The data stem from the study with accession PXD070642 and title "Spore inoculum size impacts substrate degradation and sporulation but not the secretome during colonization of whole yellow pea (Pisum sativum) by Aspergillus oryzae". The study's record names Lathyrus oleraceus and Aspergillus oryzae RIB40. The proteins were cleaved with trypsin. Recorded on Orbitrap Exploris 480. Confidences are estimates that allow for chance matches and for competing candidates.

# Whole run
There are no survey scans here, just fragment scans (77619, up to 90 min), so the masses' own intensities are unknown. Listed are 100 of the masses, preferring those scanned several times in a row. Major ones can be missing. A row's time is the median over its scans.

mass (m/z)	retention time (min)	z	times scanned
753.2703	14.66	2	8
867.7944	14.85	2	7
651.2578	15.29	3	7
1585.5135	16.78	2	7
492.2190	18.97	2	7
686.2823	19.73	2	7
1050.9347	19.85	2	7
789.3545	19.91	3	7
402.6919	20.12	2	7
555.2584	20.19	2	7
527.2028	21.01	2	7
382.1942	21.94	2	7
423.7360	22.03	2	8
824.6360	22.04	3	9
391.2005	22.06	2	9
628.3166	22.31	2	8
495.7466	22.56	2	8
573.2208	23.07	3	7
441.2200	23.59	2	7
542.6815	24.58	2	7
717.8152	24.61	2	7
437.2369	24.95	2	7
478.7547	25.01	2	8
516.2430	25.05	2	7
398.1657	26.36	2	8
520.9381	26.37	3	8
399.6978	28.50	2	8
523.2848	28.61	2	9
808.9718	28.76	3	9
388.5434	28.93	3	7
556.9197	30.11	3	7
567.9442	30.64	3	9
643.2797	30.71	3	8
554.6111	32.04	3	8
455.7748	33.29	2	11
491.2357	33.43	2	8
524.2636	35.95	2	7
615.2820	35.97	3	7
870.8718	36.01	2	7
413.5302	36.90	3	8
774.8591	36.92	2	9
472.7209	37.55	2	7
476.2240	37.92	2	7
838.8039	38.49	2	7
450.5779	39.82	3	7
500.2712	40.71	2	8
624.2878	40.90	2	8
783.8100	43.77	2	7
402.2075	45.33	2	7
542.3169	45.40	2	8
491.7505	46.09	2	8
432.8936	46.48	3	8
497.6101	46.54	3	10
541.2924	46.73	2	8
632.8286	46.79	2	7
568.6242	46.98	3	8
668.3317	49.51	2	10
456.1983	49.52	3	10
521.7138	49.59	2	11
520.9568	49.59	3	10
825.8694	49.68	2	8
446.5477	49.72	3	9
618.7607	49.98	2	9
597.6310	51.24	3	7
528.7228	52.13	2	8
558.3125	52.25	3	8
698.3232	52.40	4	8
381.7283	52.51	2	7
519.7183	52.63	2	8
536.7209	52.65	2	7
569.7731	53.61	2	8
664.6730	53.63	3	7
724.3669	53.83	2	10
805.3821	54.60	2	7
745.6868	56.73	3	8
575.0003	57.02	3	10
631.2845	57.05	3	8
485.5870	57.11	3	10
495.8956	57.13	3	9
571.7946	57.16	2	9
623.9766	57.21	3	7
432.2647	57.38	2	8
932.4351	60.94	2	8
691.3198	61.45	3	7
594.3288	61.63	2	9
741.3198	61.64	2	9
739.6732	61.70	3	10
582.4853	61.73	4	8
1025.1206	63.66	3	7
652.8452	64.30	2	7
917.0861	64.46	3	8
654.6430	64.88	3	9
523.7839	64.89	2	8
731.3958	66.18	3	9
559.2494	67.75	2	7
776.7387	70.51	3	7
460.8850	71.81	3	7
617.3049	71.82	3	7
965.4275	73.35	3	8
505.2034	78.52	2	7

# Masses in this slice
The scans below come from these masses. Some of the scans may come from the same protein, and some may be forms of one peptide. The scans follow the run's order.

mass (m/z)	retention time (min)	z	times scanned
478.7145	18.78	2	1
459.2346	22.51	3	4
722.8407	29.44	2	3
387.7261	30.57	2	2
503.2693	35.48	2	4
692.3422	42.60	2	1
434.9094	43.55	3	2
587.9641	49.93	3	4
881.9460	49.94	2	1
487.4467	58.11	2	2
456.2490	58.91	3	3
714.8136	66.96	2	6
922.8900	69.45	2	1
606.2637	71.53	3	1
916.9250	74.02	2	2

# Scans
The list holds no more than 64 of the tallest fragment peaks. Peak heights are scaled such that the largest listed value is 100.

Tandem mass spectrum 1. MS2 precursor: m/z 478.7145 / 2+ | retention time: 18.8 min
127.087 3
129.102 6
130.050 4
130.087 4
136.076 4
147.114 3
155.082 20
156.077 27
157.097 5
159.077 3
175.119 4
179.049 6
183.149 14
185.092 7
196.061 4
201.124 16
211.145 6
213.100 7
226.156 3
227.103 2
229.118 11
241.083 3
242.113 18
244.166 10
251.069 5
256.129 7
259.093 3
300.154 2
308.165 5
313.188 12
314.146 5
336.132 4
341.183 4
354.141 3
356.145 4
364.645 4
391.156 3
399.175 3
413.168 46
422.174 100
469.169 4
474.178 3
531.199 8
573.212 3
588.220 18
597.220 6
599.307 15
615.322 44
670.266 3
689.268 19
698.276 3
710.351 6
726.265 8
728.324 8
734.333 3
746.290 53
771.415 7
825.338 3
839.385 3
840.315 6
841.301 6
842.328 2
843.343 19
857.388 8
Call: LPGTGGC(cam)TGH - 99%
From: Dehydrin DHN1 (DHN1, P28639, Pisum sativum) (or a close relative)
Peak labels:
mz,ion
127.09,PG-CO internal
155.08,PG internal
156.08,y1
159.08,GT internal
183.15,a2
211.15,b2
213.10,y2
256.13,PGT internal
314.15,y3
336.13,y7-H2O^2
364.65,y8-H2O^2
413.17,y9-H2O^2
422.17,y9^2
474.18,y4
531.20,y5
588.22,y6
689.27,y7
746.29,y8
825.34,y9-H2O
843.34,y9

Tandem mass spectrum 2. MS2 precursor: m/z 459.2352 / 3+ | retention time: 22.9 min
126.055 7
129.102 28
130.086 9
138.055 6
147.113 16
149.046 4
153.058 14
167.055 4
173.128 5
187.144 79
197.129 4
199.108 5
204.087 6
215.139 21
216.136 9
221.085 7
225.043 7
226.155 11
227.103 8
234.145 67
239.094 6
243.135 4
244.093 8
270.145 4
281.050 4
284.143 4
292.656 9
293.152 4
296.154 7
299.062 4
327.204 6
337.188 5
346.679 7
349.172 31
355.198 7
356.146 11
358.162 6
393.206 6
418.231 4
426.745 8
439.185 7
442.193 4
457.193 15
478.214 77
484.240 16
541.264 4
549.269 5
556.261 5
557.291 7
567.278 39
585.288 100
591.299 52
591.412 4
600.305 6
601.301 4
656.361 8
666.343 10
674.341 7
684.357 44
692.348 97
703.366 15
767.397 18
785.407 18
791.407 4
Call: KPEETVTIEDSK - 99%
From: DNA, SC111 (AO090701000749, Q2U7Q2)
Peak labels:
mz,ion
129.10,y1-H2O
130.09,y1-NH3
147.11,y1
187.14,TI-CO internal
197.13,TI-H2O internal
199.11,PE-CO internal
215.14,TI internal
216.14,y2-H2O
226.16,b2
227.10,PE internal
234.15,y2
243.14,IE internal
284.14,b5-H2O^2
293.15,b5^2
296.15,y5^2
327.20,a3
337.19,b3-H2O
346.68,y6^2
349.17,y3
355.20,b3
356.15,PEE internal
358.16,IED internal
393.21,b7^2
457.19,PEET internal
478.21,y4
484.24,b4
556.26,PEETV internal
557.29,a5
567.28,b5-H2O
585.29,b5
591.30,y5
656.36,a6
666.34,b6-H2O
674.34,y6-H2O
684.36,b6
692.35,y6
767.40,b7-H2O
785.41,b7
791.41,y7

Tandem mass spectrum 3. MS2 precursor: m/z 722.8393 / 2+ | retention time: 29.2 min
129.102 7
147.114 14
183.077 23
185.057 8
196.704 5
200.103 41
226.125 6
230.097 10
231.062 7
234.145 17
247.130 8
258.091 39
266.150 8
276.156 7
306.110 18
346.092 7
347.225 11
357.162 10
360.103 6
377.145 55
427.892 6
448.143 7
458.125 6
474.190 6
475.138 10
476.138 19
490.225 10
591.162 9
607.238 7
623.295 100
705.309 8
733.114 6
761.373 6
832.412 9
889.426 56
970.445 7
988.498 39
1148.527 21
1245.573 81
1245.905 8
Call: AQPC(cam)VGANEELEK - 99%
From: DNA, SC111 (AO090701000749, Q2U7Q2)
Peak labels:
mz,ion
129.10,y1-H2O
147.11,y1
183.08,b2-NH3
200.10,b2
230.10,PC(cam)-CO internal
258.09,PC(cam) internal
276.16,y2
357.16,PC(cam)V internal
623.30,y11^2
761.37,y6
832.41,y7
889.43,y8
988.50,y9
1148.53,y10
1245.57,y11

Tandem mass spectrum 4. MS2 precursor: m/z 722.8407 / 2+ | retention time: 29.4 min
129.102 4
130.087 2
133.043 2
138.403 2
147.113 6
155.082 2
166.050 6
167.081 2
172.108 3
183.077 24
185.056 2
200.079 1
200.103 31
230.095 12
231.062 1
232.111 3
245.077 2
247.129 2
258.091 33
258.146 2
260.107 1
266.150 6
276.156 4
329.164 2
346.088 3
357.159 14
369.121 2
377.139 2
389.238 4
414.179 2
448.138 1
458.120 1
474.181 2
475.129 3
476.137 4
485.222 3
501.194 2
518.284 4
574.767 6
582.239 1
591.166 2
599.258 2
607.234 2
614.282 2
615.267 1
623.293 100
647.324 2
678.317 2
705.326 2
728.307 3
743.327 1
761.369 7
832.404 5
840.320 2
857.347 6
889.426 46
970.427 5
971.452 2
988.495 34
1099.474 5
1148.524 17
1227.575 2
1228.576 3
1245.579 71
Same precursor as scan 3 and at about the same time. The peaks in common include that scan's y2, y6, y7, y8, y9, y10, y11 and y11^2.
Call: AQPC(cam)VGANEELEK - 99%
From: DNA, SC111 (AO090701000749, Q2U7Q2)
Peak labels:
mz,ion
129.10,y1-H2O
130.09,y1-NH3
133.04,imm C(cam)
147.11,y1
172.11,a2
183.08,b2-NH3
200.10,b2
230.10,PC(cam)-CO internal
232.11,C(cam)V-CO internal
258.09,PC(cam) internal
258.15,y2-H2O
260.11,C(cam)V internal
276.16,y2
357.16,PC(cam)V internal
389.24,y3
414.18,PC(cam)VG internal
485.22,QPC(cam)V internal
518.28,y4
574.77,y10^2
599.26,PC(cam)VGAN internal
614.28,y11-H2O^2
623.29,y11^2
647.32,y5
678.32,y12-H2O^2
761.37,y6
832.40,y7
889.43,y8
988.50,y9
1148.52,y10
1227.58,y11-H2O
1245.58,y11

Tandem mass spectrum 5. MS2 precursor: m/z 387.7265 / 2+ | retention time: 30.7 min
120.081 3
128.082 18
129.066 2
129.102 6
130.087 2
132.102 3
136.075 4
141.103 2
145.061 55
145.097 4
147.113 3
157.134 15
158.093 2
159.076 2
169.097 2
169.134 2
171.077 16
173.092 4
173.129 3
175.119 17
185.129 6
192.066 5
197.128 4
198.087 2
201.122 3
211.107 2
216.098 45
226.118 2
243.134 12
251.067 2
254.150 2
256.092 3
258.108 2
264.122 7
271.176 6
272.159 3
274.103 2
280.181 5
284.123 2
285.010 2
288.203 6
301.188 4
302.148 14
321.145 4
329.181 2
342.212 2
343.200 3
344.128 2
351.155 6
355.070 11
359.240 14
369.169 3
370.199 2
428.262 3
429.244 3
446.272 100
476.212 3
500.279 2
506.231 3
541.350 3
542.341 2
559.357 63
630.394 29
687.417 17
Call: SGALSAIR - 99%
From: DNA, SC111 (AO090701000749, Q2U7Q2)
Peak labels:
mz,ion
129.07,GA internal
145.06,b2
157.13,AL-CO internal
158.09,y1-NH3
159.08,SA internal
173.13,LS-CO internal
175.12,y1
185.13,AL internal
198.09,b3-H2O
201.12,LS internal
216.10,b3
254.15,ALS-H2O internal
271.18,y2-NH3
272.16,ALS internal
280.18,y5^2
288.20,y2
301.19,a4
329.18,b4
342.21,y3-NH3
343.20,ALSA internal
359.24,y3
428.26,y4-H2O
429.24,y4-NH3
446.27,y4
541.35,y5-H2O
559.36,y5
630.39,y6
687.42,y7

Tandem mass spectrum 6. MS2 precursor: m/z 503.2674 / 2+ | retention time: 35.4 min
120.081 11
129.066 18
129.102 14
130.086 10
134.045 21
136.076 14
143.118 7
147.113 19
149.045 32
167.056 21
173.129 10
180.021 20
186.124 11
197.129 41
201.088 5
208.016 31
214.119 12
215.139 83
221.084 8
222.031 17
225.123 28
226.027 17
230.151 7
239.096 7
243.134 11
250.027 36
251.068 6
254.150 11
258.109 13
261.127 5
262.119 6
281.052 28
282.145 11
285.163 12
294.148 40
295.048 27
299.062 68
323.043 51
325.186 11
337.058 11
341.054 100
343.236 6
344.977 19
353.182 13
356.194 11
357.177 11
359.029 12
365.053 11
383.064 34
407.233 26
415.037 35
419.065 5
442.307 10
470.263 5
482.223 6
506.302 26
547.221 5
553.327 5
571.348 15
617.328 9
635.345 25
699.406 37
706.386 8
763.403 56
Call: ELGAEVIM(ox)K - 99%
From: DNA, SC111 (AO090701000749, Q2U7Q2)
Peak labels:
mz,ion
129.10,y1-H2O
130.09,y1-NH3
147.11,y1
215.14,a2
225.12,b2-H2O
230.15,y2-CH4SO
243.13,b2
258.11,GAE internal
282.15,b3-H2O
294.15,y2
343.24,y3-CH4SO
353.18,b4-H2O
357.18,GAEV internal
407.23,y3
482.22,b5-H2O
506.30,y4
571.35,y5-CH4SO
617.33,y5-H2O
635.35,y5
699.41,y7-CH4SO
706.39,y6
763.40,y7

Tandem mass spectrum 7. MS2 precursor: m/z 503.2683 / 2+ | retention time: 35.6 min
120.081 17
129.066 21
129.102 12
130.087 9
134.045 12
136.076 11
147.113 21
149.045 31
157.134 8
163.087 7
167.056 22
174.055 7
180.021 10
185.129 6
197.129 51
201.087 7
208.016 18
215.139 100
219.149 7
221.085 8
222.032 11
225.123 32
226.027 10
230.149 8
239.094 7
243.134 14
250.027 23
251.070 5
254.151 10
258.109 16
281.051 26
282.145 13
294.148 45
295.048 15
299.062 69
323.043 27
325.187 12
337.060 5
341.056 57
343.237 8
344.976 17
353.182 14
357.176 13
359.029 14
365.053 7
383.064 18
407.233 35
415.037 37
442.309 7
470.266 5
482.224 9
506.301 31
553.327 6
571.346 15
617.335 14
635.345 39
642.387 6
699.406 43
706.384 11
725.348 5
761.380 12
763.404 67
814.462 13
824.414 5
Same precursor as scan 6 and at about the same time. Recurring here: scan 6's b2, y1, y2, y3, y4, y5, y6 and y7.
Call: ELGAEVIM(ox)K - 99%
From: DNA, SC111 (AO090701000749, Q2U7Q2)
Peak labels:
mz,ion
129.10,y1-H2O
130.09,y1-NH3
147.11,y1
215.14,a2
225.12,b2-H2O
230.15,y2-CH4SO
243.13,b2
258.11,GAE internal
282.15,b3-H2O
294.15,y2
343.24,y3-CH4SO
353.18,b4-H2O
357.18,GAEV internal
407.23,y3
482.22,b5-H2O
506.30,y4
571.35,y5-CH4SO
617.34,y5-H2O
635.35,y5
642.39,y6-CH4SO
699.41,y7-CH4SO
706.38,y6
763.40,y7

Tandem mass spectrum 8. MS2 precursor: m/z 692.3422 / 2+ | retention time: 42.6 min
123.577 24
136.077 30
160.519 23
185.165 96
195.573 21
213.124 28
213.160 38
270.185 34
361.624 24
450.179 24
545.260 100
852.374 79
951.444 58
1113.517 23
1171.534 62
Call: VIGYVGSYPGDEK - 90%
From: DNA, SC111 (AO090701000749, Q2U7Q2)
Peak labels:
mz,ion
136.08,imm Y
185.17,a2
213.16,b2
270.19,b3
545.26,y5
852.37,y8
951.44,y9
1171.53,y11

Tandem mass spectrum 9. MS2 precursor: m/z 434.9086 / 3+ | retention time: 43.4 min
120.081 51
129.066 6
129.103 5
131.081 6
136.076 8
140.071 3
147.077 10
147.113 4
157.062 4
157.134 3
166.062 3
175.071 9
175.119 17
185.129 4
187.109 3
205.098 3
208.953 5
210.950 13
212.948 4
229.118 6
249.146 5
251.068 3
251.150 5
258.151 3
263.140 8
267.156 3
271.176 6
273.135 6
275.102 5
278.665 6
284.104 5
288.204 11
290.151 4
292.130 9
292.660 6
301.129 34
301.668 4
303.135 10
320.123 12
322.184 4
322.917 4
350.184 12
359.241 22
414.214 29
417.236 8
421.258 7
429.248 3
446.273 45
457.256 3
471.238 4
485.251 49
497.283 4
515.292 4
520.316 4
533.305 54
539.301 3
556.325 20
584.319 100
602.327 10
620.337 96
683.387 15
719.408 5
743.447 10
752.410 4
Call: YHLAVVSSSALR - 99%
From: DNA, SC111 (AO090701000749, Q2U7Q2)
Peak labels:
mz,ion
136.08,imm Y
147.08,SS-CO internal
157.06,SS-H2O internal
157.13,LA-CO internal
175.07,SS internal
175.12,y1
185.13,LA internal
187.11,VS internal
251.15,HL internal
258.15,y5-H2O^2
267.16,y5^2
271.18,y2-NH3
273.14,a2
288.20,y2
292.66,b5^2
301.13,b2
301.67,y6-H2O^2
359.24,y3
414.21,b3
421.26,HLAV internal
429.25,y4-NH3
446.27,y4
457.26,a4
485.25,b4
515.29,y5-H2O
533.31,y5
556.33,a5
584.32,b5
602.33,y6-H2O
620.34,y6
683.39,b6
719.41,y7
752.41,b7-H2O

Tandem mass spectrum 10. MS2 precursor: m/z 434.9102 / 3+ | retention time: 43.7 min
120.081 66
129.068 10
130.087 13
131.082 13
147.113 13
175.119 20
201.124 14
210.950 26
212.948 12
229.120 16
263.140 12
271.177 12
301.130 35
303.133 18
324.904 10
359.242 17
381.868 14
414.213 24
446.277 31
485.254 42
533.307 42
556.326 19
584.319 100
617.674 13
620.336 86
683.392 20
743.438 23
The same precursor as scan 9 and at about the same time. Recurring here: that scan's b4, b5, b6, y1, y3, y4, y5 and y6.
Call: YHLAVVSSSALR - 99%
From: DNA, SC111 (AO090701000749, Q2U7Q2)
Peak labels:
mz,ion
175.12,y1
271.18,y2-NH3
301.13,b2
359.24,y3
414.21,b3
446.28,y4
485.25,b4
533.31,y5
556.33,a5
584.32,b5
620.34,y6
683.39,b6

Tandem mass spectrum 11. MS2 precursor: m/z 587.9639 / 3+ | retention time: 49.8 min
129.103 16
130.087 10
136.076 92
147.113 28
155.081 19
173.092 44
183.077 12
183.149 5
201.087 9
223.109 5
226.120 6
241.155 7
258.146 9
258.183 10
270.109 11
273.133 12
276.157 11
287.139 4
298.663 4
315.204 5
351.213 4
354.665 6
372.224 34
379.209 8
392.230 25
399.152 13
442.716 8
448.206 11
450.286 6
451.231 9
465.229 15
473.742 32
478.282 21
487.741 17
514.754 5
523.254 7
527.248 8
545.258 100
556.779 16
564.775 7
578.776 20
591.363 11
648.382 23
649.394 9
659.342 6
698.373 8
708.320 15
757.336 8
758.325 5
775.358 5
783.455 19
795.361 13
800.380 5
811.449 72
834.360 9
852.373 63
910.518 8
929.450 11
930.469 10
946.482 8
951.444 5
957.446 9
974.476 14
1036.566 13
Against scan 8, this peptide measures about 378.20 Da heavier. Shared peaks include scan 8's y5, y8 and y9. Shifted by that mass: that scan's b2 to 591.36 (b6 here), b3 to 648.38 (b7 here).
Call: AGIHVIGYVGSYPGDEK - 99%
From: DNA, SC111 (AO090701000749, Q2U7Q2)
Peak labels:
mz,ion
129.10,y1-H2O
130.09,y1-NH3
136.08,imm Y
147.11,y1
155.08,PG internal
258.15,y2-H2O
270.11,PGD internal
273.13,y5^2
276.16,y2
351.21,a4
354.67,y6^2
379.21,b4
399.15,PGDE internal
448.21,y4
450.29,a5
478.28,b5
527.25,y5-H2O
545.26,y5
591.36,b6
648.38,b7
708.32,y6
783.46,a8
795.36,y7
811.45,b8
834.36,y8-H2O
852.37,y8
910.52,b9
951.44,y9
1036.57,b11-H2O

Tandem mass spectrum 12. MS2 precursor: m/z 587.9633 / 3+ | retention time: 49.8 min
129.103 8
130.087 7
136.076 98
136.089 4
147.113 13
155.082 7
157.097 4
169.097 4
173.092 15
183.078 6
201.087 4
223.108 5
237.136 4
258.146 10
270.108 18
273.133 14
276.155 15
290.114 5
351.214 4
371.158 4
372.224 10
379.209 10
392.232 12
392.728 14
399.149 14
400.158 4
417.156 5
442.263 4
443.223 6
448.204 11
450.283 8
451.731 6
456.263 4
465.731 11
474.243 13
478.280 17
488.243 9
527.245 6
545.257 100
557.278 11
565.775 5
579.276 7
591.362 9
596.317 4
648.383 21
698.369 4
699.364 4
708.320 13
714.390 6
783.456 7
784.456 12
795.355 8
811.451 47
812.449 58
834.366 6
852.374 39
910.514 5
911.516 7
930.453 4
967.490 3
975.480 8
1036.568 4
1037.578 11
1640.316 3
The same precursor as scan 11 and at about the same time. Recurring here: scan 11's y1, y2, y4, y5, y5^2, y6, y7 and y8.
Call: AGIHVIGYVGSYPGDEK - 99%
From: DNA, SC111 (AO090701000749, Q2U7Q2)
Peak labels:
mz,ion
129.10,y1-H2O
130.09,y1-NH3
136.08,imm Y
147.11,y1
155.08,PG internal
157.10,VG internal
237.14,HV internal
258.15,y2-H2O
270.11,PGD internal
273.13,y5^2
276.16,y2
351.21,a4
379.21,b4
399.15,PGDE internal
448.20,y4
450.28,a5
478.28,b5
527.25,y5-H2O
545.26,y5
591.36,b6
648.38,b7
708.32,y6
783.46,a8
795.36,y7
811.45,b8
834.37,y8-H2O
852.37,y8
910.51,b9
1036.57,b11-H2O

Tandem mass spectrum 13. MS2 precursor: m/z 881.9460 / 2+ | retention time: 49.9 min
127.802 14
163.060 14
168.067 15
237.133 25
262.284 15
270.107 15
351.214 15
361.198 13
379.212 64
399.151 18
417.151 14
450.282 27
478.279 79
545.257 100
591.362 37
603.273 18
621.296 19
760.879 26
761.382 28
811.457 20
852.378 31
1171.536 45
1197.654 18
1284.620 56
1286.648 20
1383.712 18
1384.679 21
Call: AGIHVIGYVGSYPGDEK isolated at M+1 - 90%
From: DNA, SC111 (AO090701000749, Q2U7Q2)
Peak labels:
mz,ion
351.21,a4
361.20,b4-H2O
379.21,b4
399.15,PGDE internal
478.28,b5
545.26,y5
591.36,b6
760.88,y14^2
761.38,y14^2 13C
811.46,b8
852.38,y8
1171.54,y11
1284.62,y12

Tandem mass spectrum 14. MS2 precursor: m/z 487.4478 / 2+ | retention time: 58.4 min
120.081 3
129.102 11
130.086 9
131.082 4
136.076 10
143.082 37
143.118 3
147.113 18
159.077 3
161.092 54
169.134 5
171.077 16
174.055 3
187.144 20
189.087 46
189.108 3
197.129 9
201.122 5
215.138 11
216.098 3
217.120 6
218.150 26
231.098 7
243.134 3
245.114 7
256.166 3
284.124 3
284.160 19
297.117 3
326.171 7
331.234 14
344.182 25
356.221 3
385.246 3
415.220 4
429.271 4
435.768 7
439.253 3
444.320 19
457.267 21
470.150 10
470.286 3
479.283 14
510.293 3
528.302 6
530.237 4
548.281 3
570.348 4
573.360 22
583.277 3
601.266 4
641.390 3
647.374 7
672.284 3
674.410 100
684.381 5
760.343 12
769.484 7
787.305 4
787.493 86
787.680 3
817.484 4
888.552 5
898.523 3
Call: not identified
Several fragments fit a peptide of similar m/z: STLTELLAK, charge 2, m/z 488.29; its peaks: y1 147.11, b2 189.09, y2 218.15, y3 331.23, y4 444.32, y5 573.36, y6 674.41, y7 787.49

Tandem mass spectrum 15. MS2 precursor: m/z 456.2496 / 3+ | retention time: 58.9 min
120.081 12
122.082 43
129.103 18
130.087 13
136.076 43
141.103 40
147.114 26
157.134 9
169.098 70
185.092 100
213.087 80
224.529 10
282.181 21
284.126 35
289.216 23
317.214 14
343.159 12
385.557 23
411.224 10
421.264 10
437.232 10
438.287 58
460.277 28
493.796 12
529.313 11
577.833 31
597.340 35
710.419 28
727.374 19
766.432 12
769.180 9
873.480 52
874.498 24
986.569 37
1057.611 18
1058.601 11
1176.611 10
Call: PDPAIYLHALEK - 99%
From: DNA, SC111 (AO090701000749, Q2U7Q2)
Peak labels:
mz,ion
129.10,y1-H2O
130.09,y1-NH3
136.08,imm Y
141.10,PA-CO internal
147.11,y1
169.10,PA internal
185.09,a2
213.09,b2
282.18,PAI internal
284.13,DPA internal
385.56,y10^3
460.28,y4
493.80,y8^2
529.31,y9^2
577.83,y10^2
597.34,y5
710.42,y6
873.48,y7
986.57,y8
1057.61,y9

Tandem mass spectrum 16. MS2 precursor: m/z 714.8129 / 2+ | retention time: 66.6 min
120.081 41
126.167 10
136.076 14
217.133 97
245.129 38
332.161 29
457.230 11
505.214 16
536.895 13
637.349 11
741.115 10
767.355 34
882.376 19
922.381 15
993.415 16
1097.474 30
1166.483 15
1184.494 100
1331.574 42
Call: unknown

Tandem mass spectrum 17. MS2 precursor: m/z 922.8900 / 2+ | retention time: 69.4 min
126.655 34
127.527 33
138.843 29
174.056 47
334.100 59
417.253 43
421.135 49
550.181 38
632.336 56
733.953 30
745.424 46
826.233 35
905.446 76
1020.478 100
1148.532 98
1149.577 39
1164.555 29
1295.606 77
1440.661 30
Call: DW(diox)SEFQDC(cam)LSQIER - 90%
From: DNA, SC111 (AO090701000749, Q2U7Q2)
Peak labels:
mz,ion
334.10,b2
417.25,y3
421.14,b3
550.18,b4
632.34,y5
745.42,y6
905.45,y7
1020.48,y8
1148.53,y9
1295.61,y10

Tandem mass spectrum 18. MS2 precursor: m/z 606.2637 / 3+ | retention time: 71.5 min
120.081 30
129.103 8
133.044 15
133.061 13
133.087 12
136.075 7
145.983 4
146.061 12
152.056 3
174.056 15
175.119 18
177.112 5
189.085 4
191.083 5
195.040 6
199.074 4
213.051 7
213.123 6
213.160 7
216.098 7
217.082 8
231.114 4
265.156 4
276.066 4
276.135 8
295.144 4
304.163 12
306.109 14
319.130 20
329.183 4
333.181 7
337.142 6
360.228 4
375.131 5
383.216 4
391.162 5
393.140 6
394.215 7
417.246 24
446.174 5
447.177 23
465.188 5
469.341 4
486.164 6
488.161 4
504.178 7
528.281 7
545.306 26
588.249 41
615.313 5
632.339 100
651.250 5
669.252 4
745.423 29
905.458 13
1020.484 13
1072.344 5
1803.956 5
Relative to scan 17, the neutral mass is about 28.00 Da lighter. Recurring here: that scan's y3, y5, y6, y7 and y8. Shifted by that mass: scan 17's b2 to 306.11, b3 to 393.14.
Call: DW(kyn)SEFQDC(cam)LSQIER - 90%
From: DNA, SC111 (AO090701000749, Q2U7Q2)
Peak labels:
mz,ion
120.08,imm F
133.04,imm C(cam)
175.12,y1
199.07,SE-H2O internal
216.10,SQ internal
217.08,SE internal
276.07,DC(cam) internal
276.14,FQ internal
304.16,y2
306.11,b2
329.18,LSQ internal
375.13,b3-H2O
391.16,FQD internal
393.14,b3
417.25,y3
504.18,b4-H2O
528.28,y4-NH3
545.31,y4
615.31,y5-NH3
632.34,y5
651.25,b5-H2O
669.25,b5
745.42,y6
905.46,y7
1020.48,y8

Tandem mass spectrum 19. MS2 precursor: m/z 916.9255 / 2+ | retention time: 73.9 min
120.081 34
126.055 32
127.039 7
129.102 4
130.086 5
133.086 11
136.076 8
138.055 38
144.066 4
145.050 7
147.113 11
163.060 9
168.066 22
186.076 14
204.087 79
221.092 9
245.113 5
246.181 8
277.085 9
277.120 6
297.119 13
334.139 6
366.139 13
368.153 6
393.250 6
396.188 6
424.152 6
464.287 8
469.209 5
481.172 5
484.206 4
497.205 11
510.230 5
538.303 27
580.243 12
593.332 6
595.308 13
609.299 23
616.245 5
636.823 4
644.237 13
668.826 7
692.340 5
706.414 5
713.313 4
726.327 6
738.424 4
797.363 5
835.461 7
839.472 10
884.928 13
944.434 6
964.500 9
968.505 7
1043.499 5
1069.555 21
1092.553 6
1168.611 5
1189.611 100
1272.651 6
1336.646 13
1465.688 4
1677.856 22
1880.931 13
Call: YGFEM(ox)PQEELEAFVK - 99%
From: DNA, SC111 (AO090701000749, Q2U7Q2)
Peak labels:
mz,ion
120.08,imm F
129.10,y1-H2O
130.09,y1-NH3
136.08,imm Y
147.11,y1
221.09,b2
246.18,y2
334.14,GFE internal
393.25,y3
424.15,FEM(ox) internal
464.29,y4
469.21,a4
481.17,GFEM(ox) internal
484.21,PQEE internal
497.21,b4
580.24,b5-CH4SO
593.33,y5
595.31,y10^2
616.25,a5
636.82,y11-CH4SO^2
644.24,b5
668.83,y11^2
706.41,y6
726.33,PQEELE internal
835.46,y7
884.93,parent-CH4SO^2
964.50,y8
1092.55,y9
1189.61,y10
1272.65,y11-CH4SO
1336.65,y11
1465.69,y12

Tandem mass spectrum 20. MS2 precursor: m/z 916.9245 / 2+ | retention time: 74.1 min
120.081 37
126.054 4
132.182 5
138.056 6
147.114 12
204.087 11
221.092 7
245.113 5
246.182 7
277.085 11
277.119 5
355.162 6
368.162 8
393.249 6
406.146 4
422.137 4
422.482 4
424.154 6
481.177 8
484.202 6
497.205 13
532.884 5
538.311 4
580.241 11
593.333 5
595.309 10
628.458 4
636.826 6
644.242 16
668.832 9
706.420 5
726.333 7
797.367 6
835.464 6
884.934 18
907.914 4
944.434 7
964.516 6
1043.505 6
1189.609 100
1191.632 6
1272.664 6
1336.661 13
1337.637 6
Same precursor as scan 19 and at about the same time. The peaks in common include scan 19's y5, y6, y7, y8, y10, y10^2, y11 and y11^2.
Call: YGFEM(ox)PQEELEAFVK - 99%
From: DNA, SC111 (AO090701000749, Q2U7Q2)
Peak labels:
mz,ion
120.08,imm F
147.11,y1
221.09,b2
246.18,y2
277.09,EM(ox) internal
277.12,FE internal
355.16,PQE internal
368.16,b3
393.25,y3
406.15,FEM(ox)-H2O internal
424.15,FEM(ox) internal
481.18,GFEM(ox) internal
497.21,b4
580.24,b5-CH4SO
593.33,y5
595.31,y10^2
636.83,y11-CH4SO^2
644.24,b5
668.83,y11^2
706.42,y6
726.33,PQEELE internal
835.46,y7
884.93,parent-CH4SO^2
907.91,parent-H2O^2
964.52,y8
1189.61,y10
1336.66,y11

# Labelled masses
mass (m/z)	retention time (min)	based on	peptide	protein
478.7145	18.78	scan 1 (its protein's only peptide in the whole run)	LPGTGGC(cam)TGH	DHN1 (or a close relative) (rests on one peptide)
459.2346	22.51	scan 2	KPEETVTIEDSK	DNA, SC111 (Q2U7Q2)
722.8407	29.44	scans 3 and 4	AQPC(cam)VGANEELEK	DNA, SC111 (Q2U7Q2)
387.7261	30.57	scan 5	SGALSAIR	DNA, SC111 (Q2U7Q2)
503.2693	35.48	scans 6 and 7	ELGAEVIM(ox)K	DNA, SC111 (Q2U7Q2)
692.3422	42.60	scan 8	VIGYVGSYPGDEK	DNA, SC111 (Q2U7Q2)
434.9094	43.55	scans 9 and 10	YHLAVVSSSALR	DNA, SC111 (Q2U7Q2)
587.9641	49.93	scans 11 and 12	AGIHVIGYVGSYPGDEK	DNA, SC111 (Q2U7Q2)
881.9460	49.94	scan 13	AGIHVIGYVGSYPGDEK isolated at M+1	DNA, SC111 (Q2U7Q2)
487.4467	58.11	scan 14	unassigned	-
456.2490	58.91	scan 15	PDPAIYLHALEK	DNA, SC111 (Q2U7Q2)
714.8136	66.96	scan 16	unassigned	-
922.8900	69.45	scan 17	DW(diox)SEFQDC(cam)LSQIER	DNA, SC111 (Q2U7Q2)
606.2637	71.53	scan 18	DW(kyn)SEFQDC(cam)LSQIER	DNA, SC111 (Q2U7Q2)
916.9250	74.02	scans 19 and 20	YGFEM(ox)PQEELEAFVK	DNA, SC111 (Q2U7Q2)

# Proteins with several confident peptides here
- Scans 2, 3, 4, 5, 6, 7, 8, 9, 10, 11, 12, 13, 15, 17, 18, 19 and 20: 10 peptides of DNA, SC111 (AO090701000749, Q2U7Q2). These scans cover residues 68-82, 96-108, 115-126, 160-171, 175-211 and 221-243 of its 256 residues.